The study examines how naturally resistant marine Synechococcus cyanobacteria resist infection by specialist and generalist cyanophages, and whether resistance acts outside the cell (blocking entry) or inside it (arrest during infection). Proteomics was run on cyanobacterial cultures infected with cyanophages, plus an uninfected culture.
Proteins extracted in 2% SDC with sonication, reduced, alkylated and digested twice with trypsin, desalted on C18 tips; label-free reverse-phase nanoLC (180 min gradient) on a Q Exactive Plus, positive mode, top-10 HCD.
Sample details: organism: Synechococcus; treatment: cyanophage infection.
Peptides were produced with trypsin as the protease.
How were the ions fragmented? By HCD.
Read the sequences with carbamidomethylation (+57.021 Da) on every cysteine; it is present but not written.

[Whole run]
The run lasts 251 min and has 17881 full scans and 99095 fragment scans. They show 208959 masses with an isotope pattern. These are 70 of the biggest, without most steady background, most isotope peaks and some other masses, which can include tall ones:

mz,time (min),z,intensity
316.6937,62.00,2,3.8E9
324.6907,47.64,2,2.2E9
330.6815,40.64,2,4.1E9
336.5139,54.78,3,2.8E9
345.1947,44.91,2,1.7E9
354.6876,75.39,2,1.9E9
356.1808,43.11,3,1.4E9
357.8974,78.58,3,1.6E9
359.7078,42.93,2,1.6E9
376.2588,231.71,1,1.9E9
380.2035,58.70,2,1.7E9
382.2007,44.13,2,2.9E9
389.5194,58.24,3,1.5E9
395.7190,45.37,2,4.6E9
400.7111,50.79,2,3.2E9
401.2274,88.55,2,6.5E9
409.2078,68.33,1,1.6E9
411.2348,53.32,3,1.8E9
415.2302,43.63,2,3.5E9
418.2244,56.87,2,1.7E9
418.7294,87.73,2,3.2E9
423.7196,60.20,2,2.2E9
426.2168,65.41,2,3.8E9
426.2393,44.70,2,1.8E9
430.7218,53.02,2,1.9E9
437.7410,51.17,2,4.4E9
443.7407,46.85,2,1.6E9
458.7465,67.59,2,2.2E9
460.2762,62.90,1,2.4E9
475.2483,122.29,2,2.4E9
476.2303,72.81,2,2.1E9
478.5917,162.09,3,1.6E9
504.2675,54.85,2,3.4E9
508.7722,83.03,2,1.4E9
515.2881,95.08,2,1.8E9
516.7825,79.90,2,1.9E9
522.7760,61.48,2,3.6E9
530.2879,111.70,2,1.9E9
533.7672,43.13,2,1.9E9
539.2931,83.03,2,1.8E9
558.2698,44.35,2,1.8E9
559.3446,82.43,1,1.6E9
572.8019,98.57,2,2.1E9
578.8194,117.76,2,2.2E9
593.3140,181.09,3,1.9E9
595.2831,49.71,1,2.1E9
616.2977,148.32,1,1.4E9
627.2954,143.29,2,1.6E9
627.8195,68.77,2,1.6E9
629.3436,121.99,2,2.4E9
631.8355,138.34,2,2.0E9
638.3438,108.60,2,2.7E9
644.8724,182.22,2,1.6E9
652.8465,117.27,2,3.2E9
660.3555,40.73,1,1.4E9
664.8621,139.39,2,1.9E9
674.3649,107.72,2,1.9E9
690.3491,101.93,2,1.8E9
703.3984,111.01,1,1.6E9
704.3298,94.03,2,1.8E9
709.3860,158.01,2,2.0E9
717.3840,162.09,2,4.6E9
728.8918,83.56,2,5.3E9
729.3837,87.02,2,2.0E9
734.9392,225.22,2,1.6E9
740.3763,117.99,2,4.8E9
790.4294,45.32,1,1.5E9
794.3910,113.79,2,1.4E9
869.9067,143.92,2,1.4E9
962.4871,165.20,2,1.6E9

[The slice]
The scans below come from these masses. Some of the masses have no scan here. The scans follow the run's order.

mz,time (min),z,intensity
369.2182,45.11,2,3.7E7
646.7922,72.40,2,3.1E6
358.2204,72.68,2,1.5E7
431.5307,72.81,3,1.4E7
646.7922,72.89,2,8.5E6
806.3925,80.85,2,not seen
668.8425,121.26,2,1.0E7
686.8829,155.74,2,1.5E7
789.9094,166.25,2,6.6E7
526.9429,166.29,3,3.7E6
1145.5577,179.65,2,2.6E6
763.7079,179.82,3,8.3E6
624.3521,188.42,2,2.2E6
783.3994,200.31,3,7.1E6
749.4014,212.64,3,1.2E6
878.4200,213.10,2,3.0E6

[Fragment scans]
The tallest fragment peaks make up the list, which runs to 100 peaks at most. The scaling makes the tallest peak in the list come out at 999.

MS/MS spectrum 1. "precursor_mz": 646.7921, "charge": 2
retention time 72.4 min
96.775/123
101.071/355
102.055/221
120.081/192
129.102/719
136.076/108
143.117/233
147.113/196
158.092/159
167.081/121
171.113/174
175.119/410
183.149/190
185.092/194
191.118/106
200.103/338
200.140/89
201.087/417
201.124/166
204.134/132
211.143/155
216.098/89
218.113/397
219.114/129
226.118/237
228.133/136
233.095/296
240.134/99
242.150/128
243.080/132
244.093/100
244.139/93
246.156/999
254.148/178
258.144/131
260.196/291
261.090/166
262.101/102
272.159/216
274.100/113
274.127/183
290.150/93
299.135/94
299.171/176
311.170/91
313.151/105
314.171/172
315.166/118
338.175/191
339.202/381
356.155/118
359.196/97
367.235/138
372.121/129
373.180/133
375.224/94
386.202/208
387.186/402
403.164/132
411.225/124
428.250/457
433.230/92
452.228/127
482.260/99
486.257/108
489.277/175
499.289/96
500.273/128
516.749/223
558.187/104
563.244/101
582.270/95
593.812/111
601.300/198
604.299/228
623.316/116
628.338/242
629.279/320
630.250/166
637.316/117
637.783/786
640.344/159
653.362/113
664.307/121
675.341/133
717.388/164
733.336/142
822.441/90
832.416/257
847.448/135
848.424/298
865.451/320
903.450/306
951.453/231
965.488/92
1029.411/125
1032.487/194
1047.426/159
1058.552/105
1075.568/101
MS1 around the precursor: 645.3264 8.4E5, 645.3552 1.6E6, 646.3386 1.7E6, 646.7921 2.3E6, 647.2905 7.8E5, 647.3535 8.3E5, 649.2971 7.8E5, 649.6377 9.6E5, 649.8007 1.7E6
Matched peaks:
ion	m/z
y1 +R	175.119
y2 +A	246.156
y4 +KD	489.277
y5 +D	604.299
y6 +L	717.388
y6 2+	359.196
y7 +D	832.416
y8 +A	903.450
y8 2+	452.228
y9 +E	1032.487
y9 2+	516.749
y10 2+ +M	582.270
b2 +EM	261.090
b9	1047.426
y1-NH3	158.092
b2-H2O	243.080
b3-H2O	372.121
b5-H2O	558.187
b9-H2O	1029.411
a1	102.055
a2	233.095
precursor-H2O 2+	637.783
internal KDA	315.166
Match: EMEADLDKDAR, 99%

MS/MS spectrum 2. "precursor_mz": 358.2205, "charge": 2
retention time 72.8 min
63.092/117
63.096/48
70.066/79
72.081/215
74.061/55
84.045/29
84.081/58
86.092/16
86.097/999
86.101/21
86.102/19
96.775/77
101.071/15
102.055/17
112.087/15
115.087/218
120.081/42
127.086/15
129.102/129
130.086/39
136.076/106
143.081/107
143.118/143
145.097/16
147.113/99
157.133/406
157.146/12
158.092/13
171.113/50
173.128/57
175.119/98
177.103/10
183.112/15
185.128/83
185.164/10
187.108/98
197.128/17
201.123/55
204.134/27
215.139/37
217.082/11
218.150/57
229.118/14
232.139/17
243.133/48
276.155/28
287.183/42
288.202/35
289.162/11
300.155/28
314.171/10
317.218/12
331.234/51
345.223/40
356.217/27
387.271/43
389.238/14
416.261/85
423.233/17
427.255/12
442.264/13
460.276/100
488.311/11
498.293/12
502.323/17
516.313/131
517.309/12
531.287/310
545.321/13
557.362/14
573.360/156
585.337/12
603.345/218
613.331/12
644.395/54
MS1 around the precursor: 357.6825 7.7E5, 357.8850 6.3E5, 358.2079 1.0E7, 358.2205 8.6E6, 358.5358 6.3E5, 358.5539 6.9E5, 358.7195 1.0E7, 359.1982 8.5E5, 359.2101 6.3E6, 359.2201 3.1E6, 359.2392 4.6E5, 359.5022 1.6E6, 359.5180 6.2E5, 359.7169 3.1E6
Matched peaks:
ion	m/z
y1 +K	147.113
y2 +A	218.150
y3 +L	331.234
y4 +E	460.276
y5 +L	573.360
y5 2+	287.183
y6 +A	644.395
b2 +AA	143.081
b5 +LEL	498.293
y1-H2O	129.102
y1-NH3	130.086
y2-NH3	201.123
y4-H2O	442.264
a2	115.087
internal ALE	314.171
internal LEL	356.217
internal ALEL	427.255
immonium E-H2O	84.045
immonium K-NH3	84.081
immonium L/I	86.097
immonium E	102.055
Match: AALELAK, 98%

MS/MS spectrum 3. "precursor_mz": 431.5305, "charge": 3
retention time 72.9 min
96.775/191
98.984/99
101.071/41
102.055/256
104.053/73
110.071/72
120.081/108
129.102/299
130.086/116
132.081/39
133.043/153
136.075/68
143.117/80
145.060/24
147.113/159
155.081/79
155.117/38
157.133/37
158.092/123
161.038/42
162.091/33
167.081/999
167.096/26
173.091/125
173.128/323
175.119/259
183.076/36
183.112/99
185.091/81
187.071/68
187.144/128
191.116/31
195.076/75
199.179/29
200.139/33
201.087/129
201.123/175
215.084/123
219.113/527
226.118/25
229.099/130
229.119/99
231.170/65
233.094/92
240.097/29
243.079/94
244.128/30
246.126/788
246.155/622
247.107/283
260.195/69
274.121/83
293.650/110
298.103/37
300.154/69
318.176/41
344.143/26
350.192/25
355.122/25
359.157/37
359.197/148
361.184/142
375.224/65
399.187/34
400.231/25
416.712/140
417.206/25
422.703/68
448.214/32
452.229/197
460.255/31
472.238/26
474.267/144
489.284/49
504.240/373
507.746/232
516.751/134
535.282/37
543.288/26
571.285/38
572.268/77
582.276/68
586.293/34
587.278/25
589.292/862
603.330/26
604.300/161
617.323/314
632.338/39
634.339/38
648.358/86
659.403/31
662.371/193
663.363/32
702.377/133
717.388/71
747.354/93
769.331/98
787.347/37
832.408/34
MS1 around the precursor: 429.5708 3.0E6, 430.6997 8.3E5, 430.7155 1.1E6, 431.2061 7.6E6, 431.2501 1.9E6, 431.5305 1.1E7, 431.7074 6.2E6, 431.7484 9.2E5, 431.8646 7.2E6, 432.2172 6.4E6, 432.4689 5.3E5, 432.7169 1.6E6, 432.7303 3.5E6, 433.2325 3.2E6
The same neutral mass as scan 1, in a different charge state. Shared peaks include that scan's y4, y5, y6, y6 2+, y7, y8 2+, y9 2+ and y10 2+.
Matched peaks:
ion	m/z
y1 +R	175.119
y2 +A	246.155
y3 +D	361.184
y4 +K	489.284
y5 +D	604.300
y6 +L	717.388
y6 2+	359.197
y7 +D	832.408
y7 2+	416.712
y8 2+ +A	452.229
y9 2+ +E	516.751
y10 2+ +M	582.276
y1-NH3	158.092
y5-H2O	586.293
y5-NH3	587.278
y5-H2O 2+	293.650
y6-H2O 2+	350.192
y9-H2O 2+	507.746
b2-H2O	243.079
a1	102.055
a2	233.094
internal ADL	300.154
internal DLD	344.143
internal DKD	359.157
internal DLDK	472.238
immonium M	104.053
Match: EMEADLDKDAR, 99%

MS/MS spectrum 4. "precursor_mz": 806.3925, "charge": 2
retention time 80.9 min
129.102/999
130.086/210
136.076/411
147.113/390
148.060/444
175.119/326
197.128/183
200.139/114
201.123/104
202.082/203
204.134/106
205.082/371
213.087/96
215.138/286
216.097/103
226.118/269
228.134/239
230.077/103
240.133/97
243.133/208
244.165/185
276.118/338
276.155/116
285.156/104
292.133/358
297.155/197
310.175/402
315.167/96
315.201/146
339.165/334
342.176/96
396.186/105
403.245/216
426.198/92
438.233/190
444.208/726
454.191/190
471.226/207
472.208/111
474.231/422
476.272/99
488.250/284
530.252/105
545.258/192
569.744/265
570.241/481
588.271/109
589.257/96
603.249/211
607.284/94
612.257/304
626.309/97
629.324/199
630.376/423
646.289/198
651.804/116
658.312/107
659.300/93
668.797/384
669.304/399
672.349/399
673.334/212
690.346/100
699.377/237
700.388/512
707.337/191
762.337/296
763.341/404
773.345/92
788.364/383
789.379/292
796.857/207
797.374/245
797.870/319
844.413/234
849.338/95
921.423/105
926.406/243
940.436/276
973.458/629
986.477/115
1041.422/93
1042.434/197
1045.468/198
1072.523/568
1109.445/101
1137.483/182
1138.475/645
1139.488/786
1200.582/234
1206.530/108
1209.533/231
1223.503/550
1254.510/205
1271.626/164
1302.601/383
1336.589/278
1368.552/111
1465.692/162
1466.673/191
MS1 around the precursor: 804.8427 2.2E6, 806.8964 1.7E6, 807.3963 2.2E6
Matched peaks:
ion	m/z
y1 +K	147.113
y2 +Y	310.175
y4 +GA	438.233
y6 +TS	626.309
y9 +ANE	940.436
y12 +PGD	1209.533
b3 +VFR	403.245
b6 +PGD	672.349
b9 +ANE	986.477
b13	1302.601
b13 2+	651.804
y1-H2O	129.102
y1-NH3	130.086
y8-H2O 2+	426.198
b12-H2O 2+	607.284
precursor-H2O 2+	797.374
precursor-NH3 2+	797.870
immonium Y	136.076
Match: VFRPGDANETSGAYK, 85%

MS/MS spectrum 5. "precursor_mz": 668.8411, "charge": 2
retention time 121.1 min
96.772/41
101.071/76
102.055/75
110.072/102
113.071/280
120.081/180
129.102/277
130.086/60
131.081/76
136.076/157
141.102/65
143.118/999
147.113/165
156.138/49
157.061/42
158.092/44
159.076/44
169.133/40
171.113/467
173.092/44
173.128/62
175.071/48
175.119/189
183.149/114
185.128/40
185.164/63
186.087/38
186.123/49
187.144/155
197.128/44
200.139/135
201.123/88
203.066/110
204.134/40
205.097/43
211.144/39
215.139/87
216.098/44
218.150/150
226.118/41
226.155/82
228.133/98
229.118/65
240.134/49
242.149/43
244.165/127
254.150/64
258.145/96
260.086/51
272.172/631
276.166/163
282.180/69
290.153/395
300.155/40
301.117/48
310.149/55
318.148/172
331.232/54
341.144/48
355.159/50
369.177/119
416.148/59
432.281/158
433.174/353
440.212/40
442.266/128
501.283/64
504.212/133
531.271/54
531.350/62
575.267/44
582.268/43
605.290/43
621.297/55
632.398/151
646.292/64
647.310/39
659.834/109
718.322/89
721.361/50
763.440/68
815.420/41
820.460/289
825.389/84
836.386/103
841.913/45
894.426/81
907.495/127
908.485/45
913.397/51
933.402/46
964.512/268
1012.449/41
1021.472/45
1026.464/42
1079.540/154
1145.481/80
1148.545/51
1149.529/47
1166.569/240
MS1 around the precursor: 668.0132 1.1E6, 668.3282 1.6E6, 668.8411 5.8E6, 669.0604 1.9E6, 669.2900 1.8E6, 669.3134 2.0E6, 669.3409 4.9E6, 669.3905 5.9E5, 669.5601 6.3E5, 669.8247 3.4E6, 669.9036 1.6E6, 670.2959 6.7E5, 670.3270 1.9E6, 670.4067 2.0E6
Matched peaks:
ion	m/z
y1 +K	147.113
y2 +A	218.150
y3 +I	331.232
y4 +T	432.281
y5 +V	531.350
y6 +T	632.398
y7 +M	763.440
y8 +G	820.460
y9 +S	907.495
y10 +G	964.512
y11 +D	1079.540
y12 +S	1166.569
b2 +GL	171.113
b3 +S	258.145
y1-H2O	129.102
y1-NH3	130.086
y2-H2O	200.139
y2-NH3	201.123
y11-H2O 2+	531.271
b3-H2O	240.134
b4-H2O	355.159
a2	143.118
precursor-H2O 2+	659.834
internal SDG	260.086
Match: GLSDGSGMTVTIAK, 99%

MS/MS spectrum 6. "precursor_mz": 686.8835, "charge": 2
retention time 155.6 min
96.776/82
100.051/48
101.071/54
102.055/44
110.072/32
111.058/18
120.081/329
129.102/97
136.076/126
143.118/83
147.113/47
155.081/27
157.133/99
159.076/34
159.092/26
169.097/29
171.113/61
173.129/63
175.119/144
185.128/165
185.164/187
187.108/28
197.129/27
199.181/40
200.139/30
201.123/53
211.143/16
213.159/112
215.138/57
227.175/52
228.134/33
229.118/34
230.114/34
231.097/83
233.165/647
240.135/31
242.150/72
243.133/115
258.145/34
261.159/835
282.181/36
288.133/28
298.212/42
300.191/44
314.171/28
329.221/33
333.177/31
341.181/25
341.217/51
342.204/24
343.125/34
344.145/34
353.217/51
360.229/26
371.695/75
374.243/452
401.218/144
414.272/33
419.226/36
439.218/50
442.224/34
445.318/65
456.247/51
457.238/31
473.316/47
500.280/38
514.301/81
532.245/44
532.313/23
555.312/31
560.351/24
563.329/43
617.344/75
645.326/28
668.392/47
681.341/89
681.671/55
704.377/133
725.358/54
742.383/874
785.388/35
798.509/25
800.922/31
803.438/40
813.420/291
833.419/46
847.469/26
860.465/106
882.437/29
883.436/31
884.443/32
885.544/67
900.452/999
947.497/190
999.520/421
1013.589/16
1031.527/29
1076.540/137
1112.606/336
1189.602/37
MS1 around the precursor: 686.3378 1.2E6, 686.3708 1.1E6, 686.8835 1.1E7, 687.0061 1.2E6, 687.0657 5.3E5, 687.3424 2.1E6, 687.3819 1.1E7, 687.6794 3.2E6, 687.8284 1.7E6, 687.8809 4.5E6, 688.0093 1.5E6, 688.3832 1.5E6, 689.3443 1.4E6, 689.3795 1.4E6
Matched peaks:
ion	m/z
y1 +R	175.119
y5	532.245
y6 +I	645.326
y7 +P	742.383
y7 2+	371.695
y8 +A	813.420
y9 +S	900.452
y10 +V	999.520
y11 +L	1112.606
b2 +FI	261.159
b3 +L	374.243
b4 +V	473.316
y7-NH3	725.358
y9-H2O	882.437
a2	233.165
a4	445.318
internal IG-CO	143.118
internal SA	159.076
internal AP	169.097
internal IG	171.113
internal LV-CO	185.164
internal VS	187.108
internal IL-CO	199.181
internal PI	211.143
internal LV	213.159
internal IL	227.175
internal VSA-H2O	240.135
internal VSA	258.145
internal API	282.181
internal LVS	300.191
immonium E	102.055
immonium F	120.081
y9-H2O iso1	883.436
y9-H2O iso2	884.443
Match: FILVSAPIGNGER, 99%

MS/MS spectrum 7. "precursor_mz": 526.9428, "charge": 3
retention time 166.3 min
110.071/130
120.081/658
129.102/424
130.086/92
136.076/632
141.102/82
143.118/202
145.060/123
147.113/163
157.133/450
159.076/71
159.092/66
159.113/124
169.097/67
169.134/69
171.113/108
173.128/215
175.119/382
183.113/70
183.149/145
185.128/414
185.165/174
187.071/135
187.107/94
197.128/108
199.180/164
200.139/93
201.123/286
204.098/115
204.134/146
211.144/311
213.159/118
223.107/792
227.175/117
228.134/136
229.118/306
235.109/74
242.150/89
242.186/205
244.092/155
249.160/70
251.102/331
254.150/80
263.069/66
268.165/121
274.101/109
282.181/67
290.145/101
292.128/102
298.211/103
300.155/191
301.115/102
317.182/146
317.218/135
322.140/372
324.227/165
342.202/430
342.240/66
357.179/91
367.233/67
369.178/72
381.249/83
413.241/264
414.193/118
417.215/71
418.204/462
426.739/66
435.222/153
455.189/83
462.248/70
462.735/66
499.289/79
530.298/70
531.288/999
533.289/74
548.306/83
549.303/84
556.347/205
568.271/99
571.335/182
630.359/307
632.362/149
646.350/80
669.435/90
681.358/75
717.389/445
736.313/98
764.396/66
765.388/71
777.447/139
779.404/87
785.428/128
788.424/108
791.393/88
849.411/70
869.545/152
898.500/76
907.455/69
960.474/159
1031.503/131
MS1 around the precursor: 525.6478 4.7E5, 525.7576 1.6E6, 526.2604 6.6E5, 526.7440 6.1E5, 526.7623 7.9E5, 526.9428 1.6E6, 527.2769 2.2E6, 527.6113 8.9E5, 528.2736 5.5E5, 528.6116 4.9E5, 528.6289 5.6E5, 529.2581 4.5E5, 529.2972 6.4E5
Matched peaks:
ion	m/z
y1 +R	175.119
y2 +D	290.145
y3 +Q	418.204
y4 +L	531.288
y5 +V	630.359
y6 +S	717.389
y7 +A	788.424
y9 +GD	960.474
y10 +A	1031.503
b2 +SY	251.102
b3 +A	322.140
b4 +L	435.222
b5 +L	548.306
b8 +AGD	791.393
b4-H2O	417.215
b5-H2O	530.298
a2	223.107
internal LAG	242.150
internal AGD	244.092
internal DAS	274.101
internal ALL	298.211
internal LQD	357.179
immonium Y	136.076
Match: SYALLAGDASVLQDR, 99%

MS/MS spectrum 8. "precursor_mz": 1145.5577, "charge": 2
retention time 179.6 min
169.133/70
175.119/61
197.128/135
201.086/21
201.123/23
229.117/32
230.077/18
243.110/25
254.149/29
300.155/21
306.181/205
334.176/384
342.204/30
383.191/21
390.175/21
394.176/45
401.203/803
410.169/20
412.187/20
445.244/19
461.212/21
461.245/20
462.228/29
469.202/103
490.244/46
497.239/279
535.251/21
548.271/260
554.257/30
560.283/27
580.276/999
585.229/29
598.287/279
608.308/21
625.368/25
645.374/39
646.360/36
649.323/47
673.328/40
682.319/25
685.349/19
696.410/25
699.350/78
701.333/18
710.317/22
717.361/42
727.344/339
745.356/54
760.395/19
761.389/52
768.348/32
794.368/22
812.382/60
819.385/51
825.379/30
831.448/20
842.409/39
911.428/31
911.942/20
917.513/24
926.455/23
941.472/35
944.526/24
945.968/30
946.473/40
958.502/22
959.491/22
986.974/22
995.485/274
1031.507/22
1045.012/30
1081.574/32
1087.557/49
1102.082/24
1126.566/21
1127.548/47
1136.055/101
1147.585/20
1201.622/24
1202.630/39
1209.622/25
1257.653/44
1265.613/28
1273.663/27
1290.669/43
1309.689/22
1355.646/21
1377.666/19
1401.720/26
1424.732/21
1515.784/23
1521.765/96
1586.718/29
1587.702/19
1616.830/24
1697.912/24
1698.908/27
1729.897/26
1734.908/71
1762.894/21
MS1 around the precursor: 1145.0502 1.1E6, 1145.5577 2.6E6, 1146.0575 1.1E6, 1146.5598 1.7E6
Matched peaks:
ion	m/z
y1 +R	175.119
y4 +AQS	461.245
y6 +AL	645.374
y7 +D	760.395
y9 +AL	944.526
y10 +H	1081.574
y12 +LD	1309.689
y13 +D	1424.732
y14 +P	1521.765
y14 2+	761.389
y17 2+ +GQD	911.428
y19 2+ +PA	995.485
y20 2+ +V	1045.012
b2 +EA	201.086
b3 +V	300.155
b8	768.348
y19-NH3 2+	986.974
precursor-H2O 2+	1136.055
Match: EAVPAGQDPDLDHALDALAQSR isolated at M+1, 90%

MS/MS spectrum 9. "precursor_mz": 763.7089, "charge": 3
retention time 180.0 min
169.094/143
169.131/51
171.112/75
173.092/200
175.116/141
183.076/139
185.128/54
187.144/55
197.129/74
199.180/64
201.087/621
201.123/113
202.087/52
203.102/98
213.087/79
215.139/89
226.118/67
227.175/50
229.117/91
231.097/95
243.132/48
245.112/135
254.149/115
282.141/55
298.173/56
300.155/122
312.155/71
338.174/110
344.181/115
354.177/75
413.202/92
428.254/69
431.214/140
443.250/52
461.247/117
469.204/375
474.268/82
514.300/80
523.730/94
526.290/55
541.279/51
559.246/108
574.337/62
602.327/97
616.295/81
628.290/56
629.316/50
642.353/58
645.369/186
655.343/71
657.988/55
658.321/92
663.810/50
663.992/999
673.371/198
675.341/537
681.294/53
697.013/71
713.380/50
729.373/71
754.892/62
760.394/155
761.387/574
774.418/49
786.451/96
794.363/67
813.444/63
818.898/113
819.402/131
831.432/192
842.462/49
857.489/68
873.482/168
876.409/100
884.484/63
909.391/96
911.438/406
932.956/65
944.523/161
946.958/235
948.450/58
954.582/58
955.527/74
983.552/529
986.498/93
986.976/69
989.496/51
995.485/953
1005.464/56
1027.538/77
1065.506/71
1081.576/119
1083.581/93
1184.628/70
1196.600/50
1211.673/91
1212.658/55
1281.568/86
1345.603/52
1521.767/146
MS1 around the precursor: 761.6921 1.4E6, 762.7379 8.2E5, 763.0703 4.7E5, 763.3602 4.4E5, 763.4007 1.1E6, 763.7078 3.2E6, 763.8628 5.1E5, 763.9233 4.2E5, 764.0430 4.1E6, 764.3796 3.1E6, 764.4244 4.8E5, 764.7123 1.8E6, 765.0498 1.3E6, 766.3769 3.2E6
Matched peaks:
ion	m/z
y1 +R	175.116
y4 +AQS	461.247
y6 +AL	645.369
y7 +D	760.394
y8 +L	873.482
y9 +A	944.523
y10 +H	1081.576
y11 +D	1196.600
y12 2+ +L	655.343
y14 +PD	1521.767
y14 2+	761.387
y15 2+ +D	818.898
y17 2+ +GQ	911.438
y18 2+ +A	946.958
y19 2+ +P	995.485
y19 3+	663.992
y20 3+ +V	697.013
b2 +EA	201.087
b3 +V	300.155
b13	1345.603
y19-NH3 2+	986.976
b2-H2O	183.076
b3-H2O	282.141
a2	173.092
internal PAG	226.118
internal PAGQ	354.177
internal PAGQD	469.204
y15 2+ iso1	819.402
Match: EAVPAGQDPDLDHALDALAQSR, 99%

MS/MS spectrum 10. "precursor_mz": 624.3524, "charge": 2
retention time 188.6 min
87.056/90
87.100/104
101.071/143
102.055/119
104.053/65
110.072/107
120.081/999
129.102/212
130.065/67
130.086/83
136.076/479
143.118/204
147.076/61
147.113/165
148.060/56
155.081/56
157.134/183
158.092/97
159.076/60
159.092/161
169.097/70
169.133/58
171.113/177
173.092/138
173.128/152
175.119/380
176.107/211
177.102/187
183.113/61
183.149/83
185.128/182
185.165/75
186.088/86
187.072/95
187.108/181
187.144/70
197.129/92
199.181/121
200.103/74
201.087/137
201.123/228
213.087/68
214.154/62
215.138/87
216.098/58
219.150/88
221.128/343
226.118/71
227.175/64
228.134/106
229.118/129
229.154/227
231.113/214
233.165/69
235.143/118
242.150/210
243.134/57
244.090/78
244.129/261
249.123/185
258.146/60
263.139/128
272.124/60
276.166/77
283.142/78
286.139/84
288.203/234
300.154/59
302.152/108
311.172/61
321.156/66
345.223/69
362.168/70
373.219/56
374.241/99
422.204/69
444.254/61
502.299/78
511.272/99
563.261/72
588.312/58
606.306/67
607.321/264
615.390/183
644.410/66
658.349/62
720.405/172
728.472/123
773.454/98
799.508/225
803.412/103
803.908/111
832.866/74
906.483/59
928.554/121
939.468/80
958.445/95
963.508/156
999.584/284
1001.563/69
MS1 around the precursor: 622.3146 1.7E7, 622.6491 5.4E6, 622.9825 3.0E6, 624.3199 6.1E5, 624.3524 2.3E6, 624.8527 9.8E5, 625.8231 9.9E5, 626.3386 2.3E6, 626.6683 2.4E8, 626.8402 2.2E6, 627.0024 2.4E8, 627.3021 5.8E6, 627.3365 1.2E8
Matched peaks:
ion	m/z
y1 +K	147.113
y3 +NL	374.241
y4 +Q	502.299
y5 +L	615.390
y6 +L	728.472
y7 +A	799.508
y8 +E	928.554
y9 +A	999.584
b2 +FT	249.123
y1-H2O	129.102
y1-NH3	130.086
b2-H2O	231.113
b3-H2O	302.152
a2	221.128
internal AEA	272.124
immonium N	87.056
immonium Q	101.071
immonium E	102.055
immonium F	120.081
Match: FTAEALLQNLK, 99%

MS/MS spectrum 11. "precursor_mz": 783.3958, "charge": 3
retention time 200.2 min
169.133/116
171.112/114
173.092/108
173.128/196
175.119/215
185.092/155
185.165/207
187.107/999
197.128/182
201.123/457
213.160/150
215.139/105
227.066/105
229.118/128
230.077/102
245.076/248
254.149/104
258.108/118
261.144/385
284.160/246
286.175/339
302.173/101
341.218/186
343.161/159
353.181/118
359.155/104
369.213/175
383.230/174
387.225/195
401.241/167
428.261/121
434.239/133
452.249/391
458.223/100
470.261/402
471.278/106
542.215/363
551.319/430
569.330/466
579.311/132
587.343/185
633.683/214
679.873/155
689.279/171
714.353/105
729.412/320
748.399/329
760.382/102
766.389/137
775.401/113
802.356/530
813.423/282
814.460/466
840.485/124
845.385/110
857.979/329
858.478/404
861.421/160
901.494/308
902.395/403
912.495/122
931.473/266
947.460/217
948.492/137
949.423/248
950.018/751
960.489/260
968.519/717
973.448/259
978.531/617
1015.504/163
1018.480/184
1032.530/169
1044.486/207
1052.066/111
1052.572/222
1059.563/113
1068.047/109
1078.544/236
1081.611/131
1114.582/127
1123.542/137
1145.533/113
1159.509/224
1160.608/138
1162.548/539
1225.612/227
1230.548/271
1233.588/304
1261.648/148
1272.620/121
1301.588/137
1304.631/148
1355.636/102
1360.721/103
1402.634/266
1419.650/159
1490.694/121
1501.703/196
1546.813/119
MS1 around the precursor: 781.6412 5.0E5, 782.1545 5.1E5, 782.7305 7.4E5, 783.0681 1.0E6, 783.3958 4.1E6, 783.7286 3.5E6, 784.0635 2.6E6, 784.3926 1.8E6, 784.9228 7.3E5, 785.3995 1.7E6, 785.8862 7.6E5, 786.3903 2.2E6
Matched peaks:
ion	m/z
y2 +LE	261.144
y7	802.356
y8 +F	949.423
y10 +GR	1162.548
y11 +A	1233.588
y12 +A	1304.631
y13 +D	1419.650
y14 +A	1490.694
b2 +SV	187.107
b3 +V	286.175
b4 +T	387.225
b6 +TV	587.343
b9 +VTA	858.478
b16	1546.813
y10-NH3	1145.533
y13-NH3	1402.634
b4-H2O	369.213
b5-H2O	470.261
b6-H2O	569.330
b9-H2O	840.485
b17-H2O 2+	813.423
internal AAD	258.108
internal VTT-H2O	284.160
internal VTT	302.173
internal NDL	343.161
internal TAAD	359.155
internal VVTT	401.241
Match: SVVTTVVTAADAAGRFPSQNDLE, 99%

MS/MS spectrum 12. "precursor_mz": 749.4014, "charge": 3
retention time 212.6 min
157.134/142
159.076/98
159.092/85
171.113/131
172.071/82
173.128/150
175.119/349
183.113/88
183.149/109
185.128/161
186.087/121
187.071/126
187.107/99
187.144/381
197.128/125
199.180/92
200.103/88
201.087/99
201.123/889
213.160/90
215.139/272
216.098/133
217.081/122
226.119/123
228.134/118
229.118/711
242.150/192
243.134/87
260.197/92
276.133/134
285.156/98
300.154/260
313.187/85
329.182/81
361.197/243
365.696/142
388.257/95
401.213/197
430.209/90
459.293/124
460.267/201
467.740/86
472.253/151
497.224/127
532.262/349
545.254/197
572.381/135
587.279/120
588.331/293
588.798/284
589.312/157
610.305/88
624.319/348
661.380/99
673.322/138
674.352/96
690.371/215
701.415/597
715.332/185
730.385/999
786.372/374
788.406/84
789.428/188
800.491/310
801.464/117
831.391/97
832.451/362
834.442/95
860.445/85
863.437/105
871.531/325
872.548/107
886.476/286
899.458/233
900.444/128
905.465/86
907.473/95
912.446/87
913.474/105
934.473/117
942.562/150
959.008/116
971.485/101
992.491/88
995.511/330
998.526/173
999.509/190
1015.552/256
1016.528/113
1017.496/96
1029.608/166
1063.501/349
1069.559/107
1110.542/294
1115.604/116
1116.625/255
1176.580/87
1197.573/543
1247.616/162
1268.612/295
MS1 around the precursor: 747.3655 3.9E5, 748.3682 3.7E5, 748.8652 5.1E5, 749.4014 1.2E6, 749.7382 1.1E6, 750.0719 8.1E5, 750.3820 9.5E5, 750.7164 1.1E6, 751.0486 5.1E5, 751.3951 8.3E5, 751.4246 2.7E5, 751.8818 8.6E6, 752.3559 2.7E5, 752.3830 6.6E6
Matched peaks:
ion	m/z
y2 +LK	260.197
y3 +Q	388.257
y4 +A	459.293
y5 +L	572.381
y6 +E	701.415
y7 +V	800.491
y8 +A	871.531
y9 +A	942.562
y10 +S	1029.608
y11 +S	1116.625
y21 2+	1015.552
b2 +SE	217.081
b5 +TNL	545.254
b9	831.391
b11 +VS	1017.496
b10-H2O	912.446
Match: SETNLGTGAVSISSAAVELAQLK, 99%

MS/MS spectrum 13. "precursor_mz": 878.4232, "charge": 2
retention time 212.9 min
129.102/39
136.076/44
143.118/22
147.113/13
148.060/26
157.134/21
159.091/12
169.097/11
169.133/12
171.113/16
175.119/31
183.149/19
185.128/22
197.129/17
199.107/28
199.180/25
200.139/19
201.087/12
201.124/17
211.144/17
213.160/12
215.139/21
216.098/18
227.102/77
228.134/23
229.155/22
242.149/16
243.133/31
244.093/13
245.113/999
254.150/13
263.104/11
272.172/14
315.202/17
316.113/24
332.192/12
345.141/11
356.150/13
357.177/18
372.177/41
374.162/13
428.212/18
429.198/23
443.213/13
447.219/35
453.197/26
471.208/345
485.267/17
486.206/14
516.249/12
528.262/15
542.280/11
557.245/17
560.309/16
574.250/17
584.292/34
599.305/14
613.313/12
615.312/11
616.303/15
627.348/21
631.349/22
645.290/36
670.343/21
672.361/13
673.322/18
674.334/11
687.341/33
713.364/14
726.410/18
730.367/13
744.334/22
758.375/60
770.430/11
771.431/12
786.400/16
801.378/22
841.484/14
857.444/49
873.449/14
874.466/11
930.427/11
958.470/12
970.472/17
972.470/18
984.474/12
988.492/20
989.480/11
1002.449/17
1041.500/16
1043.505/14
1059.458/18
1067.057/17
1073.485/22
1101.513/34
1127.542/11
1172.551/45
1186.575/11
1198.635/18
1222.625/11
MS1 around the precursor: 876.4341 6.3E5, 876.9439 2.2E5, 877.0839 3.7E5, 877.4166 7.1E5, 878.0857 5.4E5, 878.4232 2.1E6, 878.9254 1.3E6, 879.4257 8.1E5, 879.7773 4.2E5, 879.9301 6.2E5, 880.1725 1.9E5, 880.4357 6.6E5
Matched peaks:
ion	m/z
y1 +E	148.060
y2 +P	245.113
y4 +PE	471.208
y5 +I	584.292
b2 +IE	243.133
b3 +E	372.177
b5 +LM	616.303
b6 +A	687.341
b7 +A	758.375
b8 +V	857.444
b9 +D	972.470
b10 +E	1101.513
b11 +A	1172.551
y2-H2O	227.102
y4-H2O	453.197
a2	215.139
internal AV-CO	143.118
internal AI-CO	157.134
internal AV	171.113
internal IP-CO	183.149
internal AI	185.128
internal EA	201.087
internal IP	211.144
internal AAV	242.149
internal DEA	316.113
internal AAVD	357.177
internal DEAI	429.198
Match: IEELMAAVDEAIPEPE, 99%

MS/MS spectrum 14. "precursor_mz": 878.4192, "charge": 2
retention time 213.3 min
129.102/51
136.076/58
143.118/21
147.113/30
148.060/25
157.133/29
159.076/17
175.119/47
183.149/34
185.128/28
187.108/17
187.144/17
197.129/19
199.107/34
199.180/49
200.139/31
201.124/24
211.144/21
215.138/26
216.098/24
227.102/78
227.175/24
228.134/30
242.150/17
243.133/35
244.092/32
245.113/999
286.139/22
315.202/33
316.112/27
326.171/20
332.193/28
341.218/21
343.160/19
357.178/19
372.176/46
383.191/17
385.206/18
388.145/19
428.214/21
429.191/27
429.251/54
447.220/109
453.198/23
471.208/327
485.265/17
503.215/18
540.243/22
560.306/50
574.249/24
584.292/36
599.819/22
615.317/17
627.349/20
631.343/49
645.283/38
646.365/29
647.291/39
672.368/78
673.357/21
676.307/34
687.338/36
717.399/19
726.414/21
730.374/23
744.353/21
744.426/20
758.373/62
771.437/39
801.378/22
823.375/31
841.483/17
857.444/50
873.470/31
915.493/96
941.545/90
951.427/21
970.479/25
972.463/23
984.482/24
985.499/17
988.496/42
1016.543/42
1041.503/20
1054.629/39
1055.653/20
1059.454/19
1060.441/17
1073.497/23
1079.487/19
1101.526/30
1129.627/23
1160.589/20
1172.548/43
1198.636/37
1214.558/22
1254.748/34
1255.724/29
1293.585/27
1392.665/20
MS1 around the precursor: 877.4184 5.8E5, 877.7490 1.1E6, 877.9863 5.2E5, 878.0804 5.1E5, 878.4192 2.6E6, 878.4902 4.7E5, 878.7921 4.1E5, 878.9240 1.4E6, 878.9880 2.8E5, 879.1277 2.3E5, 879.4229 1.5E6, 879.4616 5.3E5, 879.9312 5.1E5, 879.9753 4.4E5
Same precursor as scan 13 and at about the same time. Shared peaks include that scan's b7, b8, b9, b11, y1, y2, y4 and y5.
Matched peaks:
ion	m/z
y1 +E	148.060
y2 +P	245.113
y4 +PE	471.208
y5 +I	584.292
b2 +IE	243.133
b3 +E	372.176
b4 +L	485.265
b6 +MA	687.338
b7 +A	758.373
b8 +V	857.444
b9 +D	972.463
b11 +EA	1172.548
y2-H2O	227.102
y4-H2O	453.198
a2	215.138
internal AI-CO	157.133
internal IP-CO	183.149
internal AI	185.128
internal IP	211.144
internal AAV	242.150
internal AVD	286.139
internal DEA	316.112
internal AAVD	357.178
internal EELM	503.215
Match: IEELMAAVDEAIPEPE, 99%

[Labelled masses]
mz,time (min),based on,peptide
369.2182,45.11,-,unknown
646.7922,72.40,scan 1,EMEADLDKDAR
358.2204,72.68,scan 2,AALELAK
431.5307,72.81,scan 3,EMEADLDKDAR
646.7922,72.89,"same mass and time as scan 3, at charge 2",EMEADLDKDAR
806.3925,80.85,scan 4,VFRPGDANETSGAYK
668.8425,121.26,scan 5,GLSDGSGMTVTIAK
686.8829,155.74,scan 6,FILVSAPIGNGER
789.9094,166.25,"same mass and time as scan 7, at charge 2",SYALLAGDASVLQDR
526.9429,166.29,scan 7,SYALLAGDASVLQDR
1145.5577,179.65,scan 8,EAVPAGQDPDLDHALDALAQSR isolated at M+1
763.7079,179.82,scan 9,EAVPAGQDPDLDHALDALAQSR
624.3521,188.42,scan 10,FTAEALLQNLK
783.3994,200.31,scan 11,SVVTTVVTAADAAGRFPSQNDLE
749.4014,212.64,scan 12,SETNLGTGAVSISSAAVELAQLK
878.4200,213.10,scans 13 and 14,IEELMAAVDEAIPEPE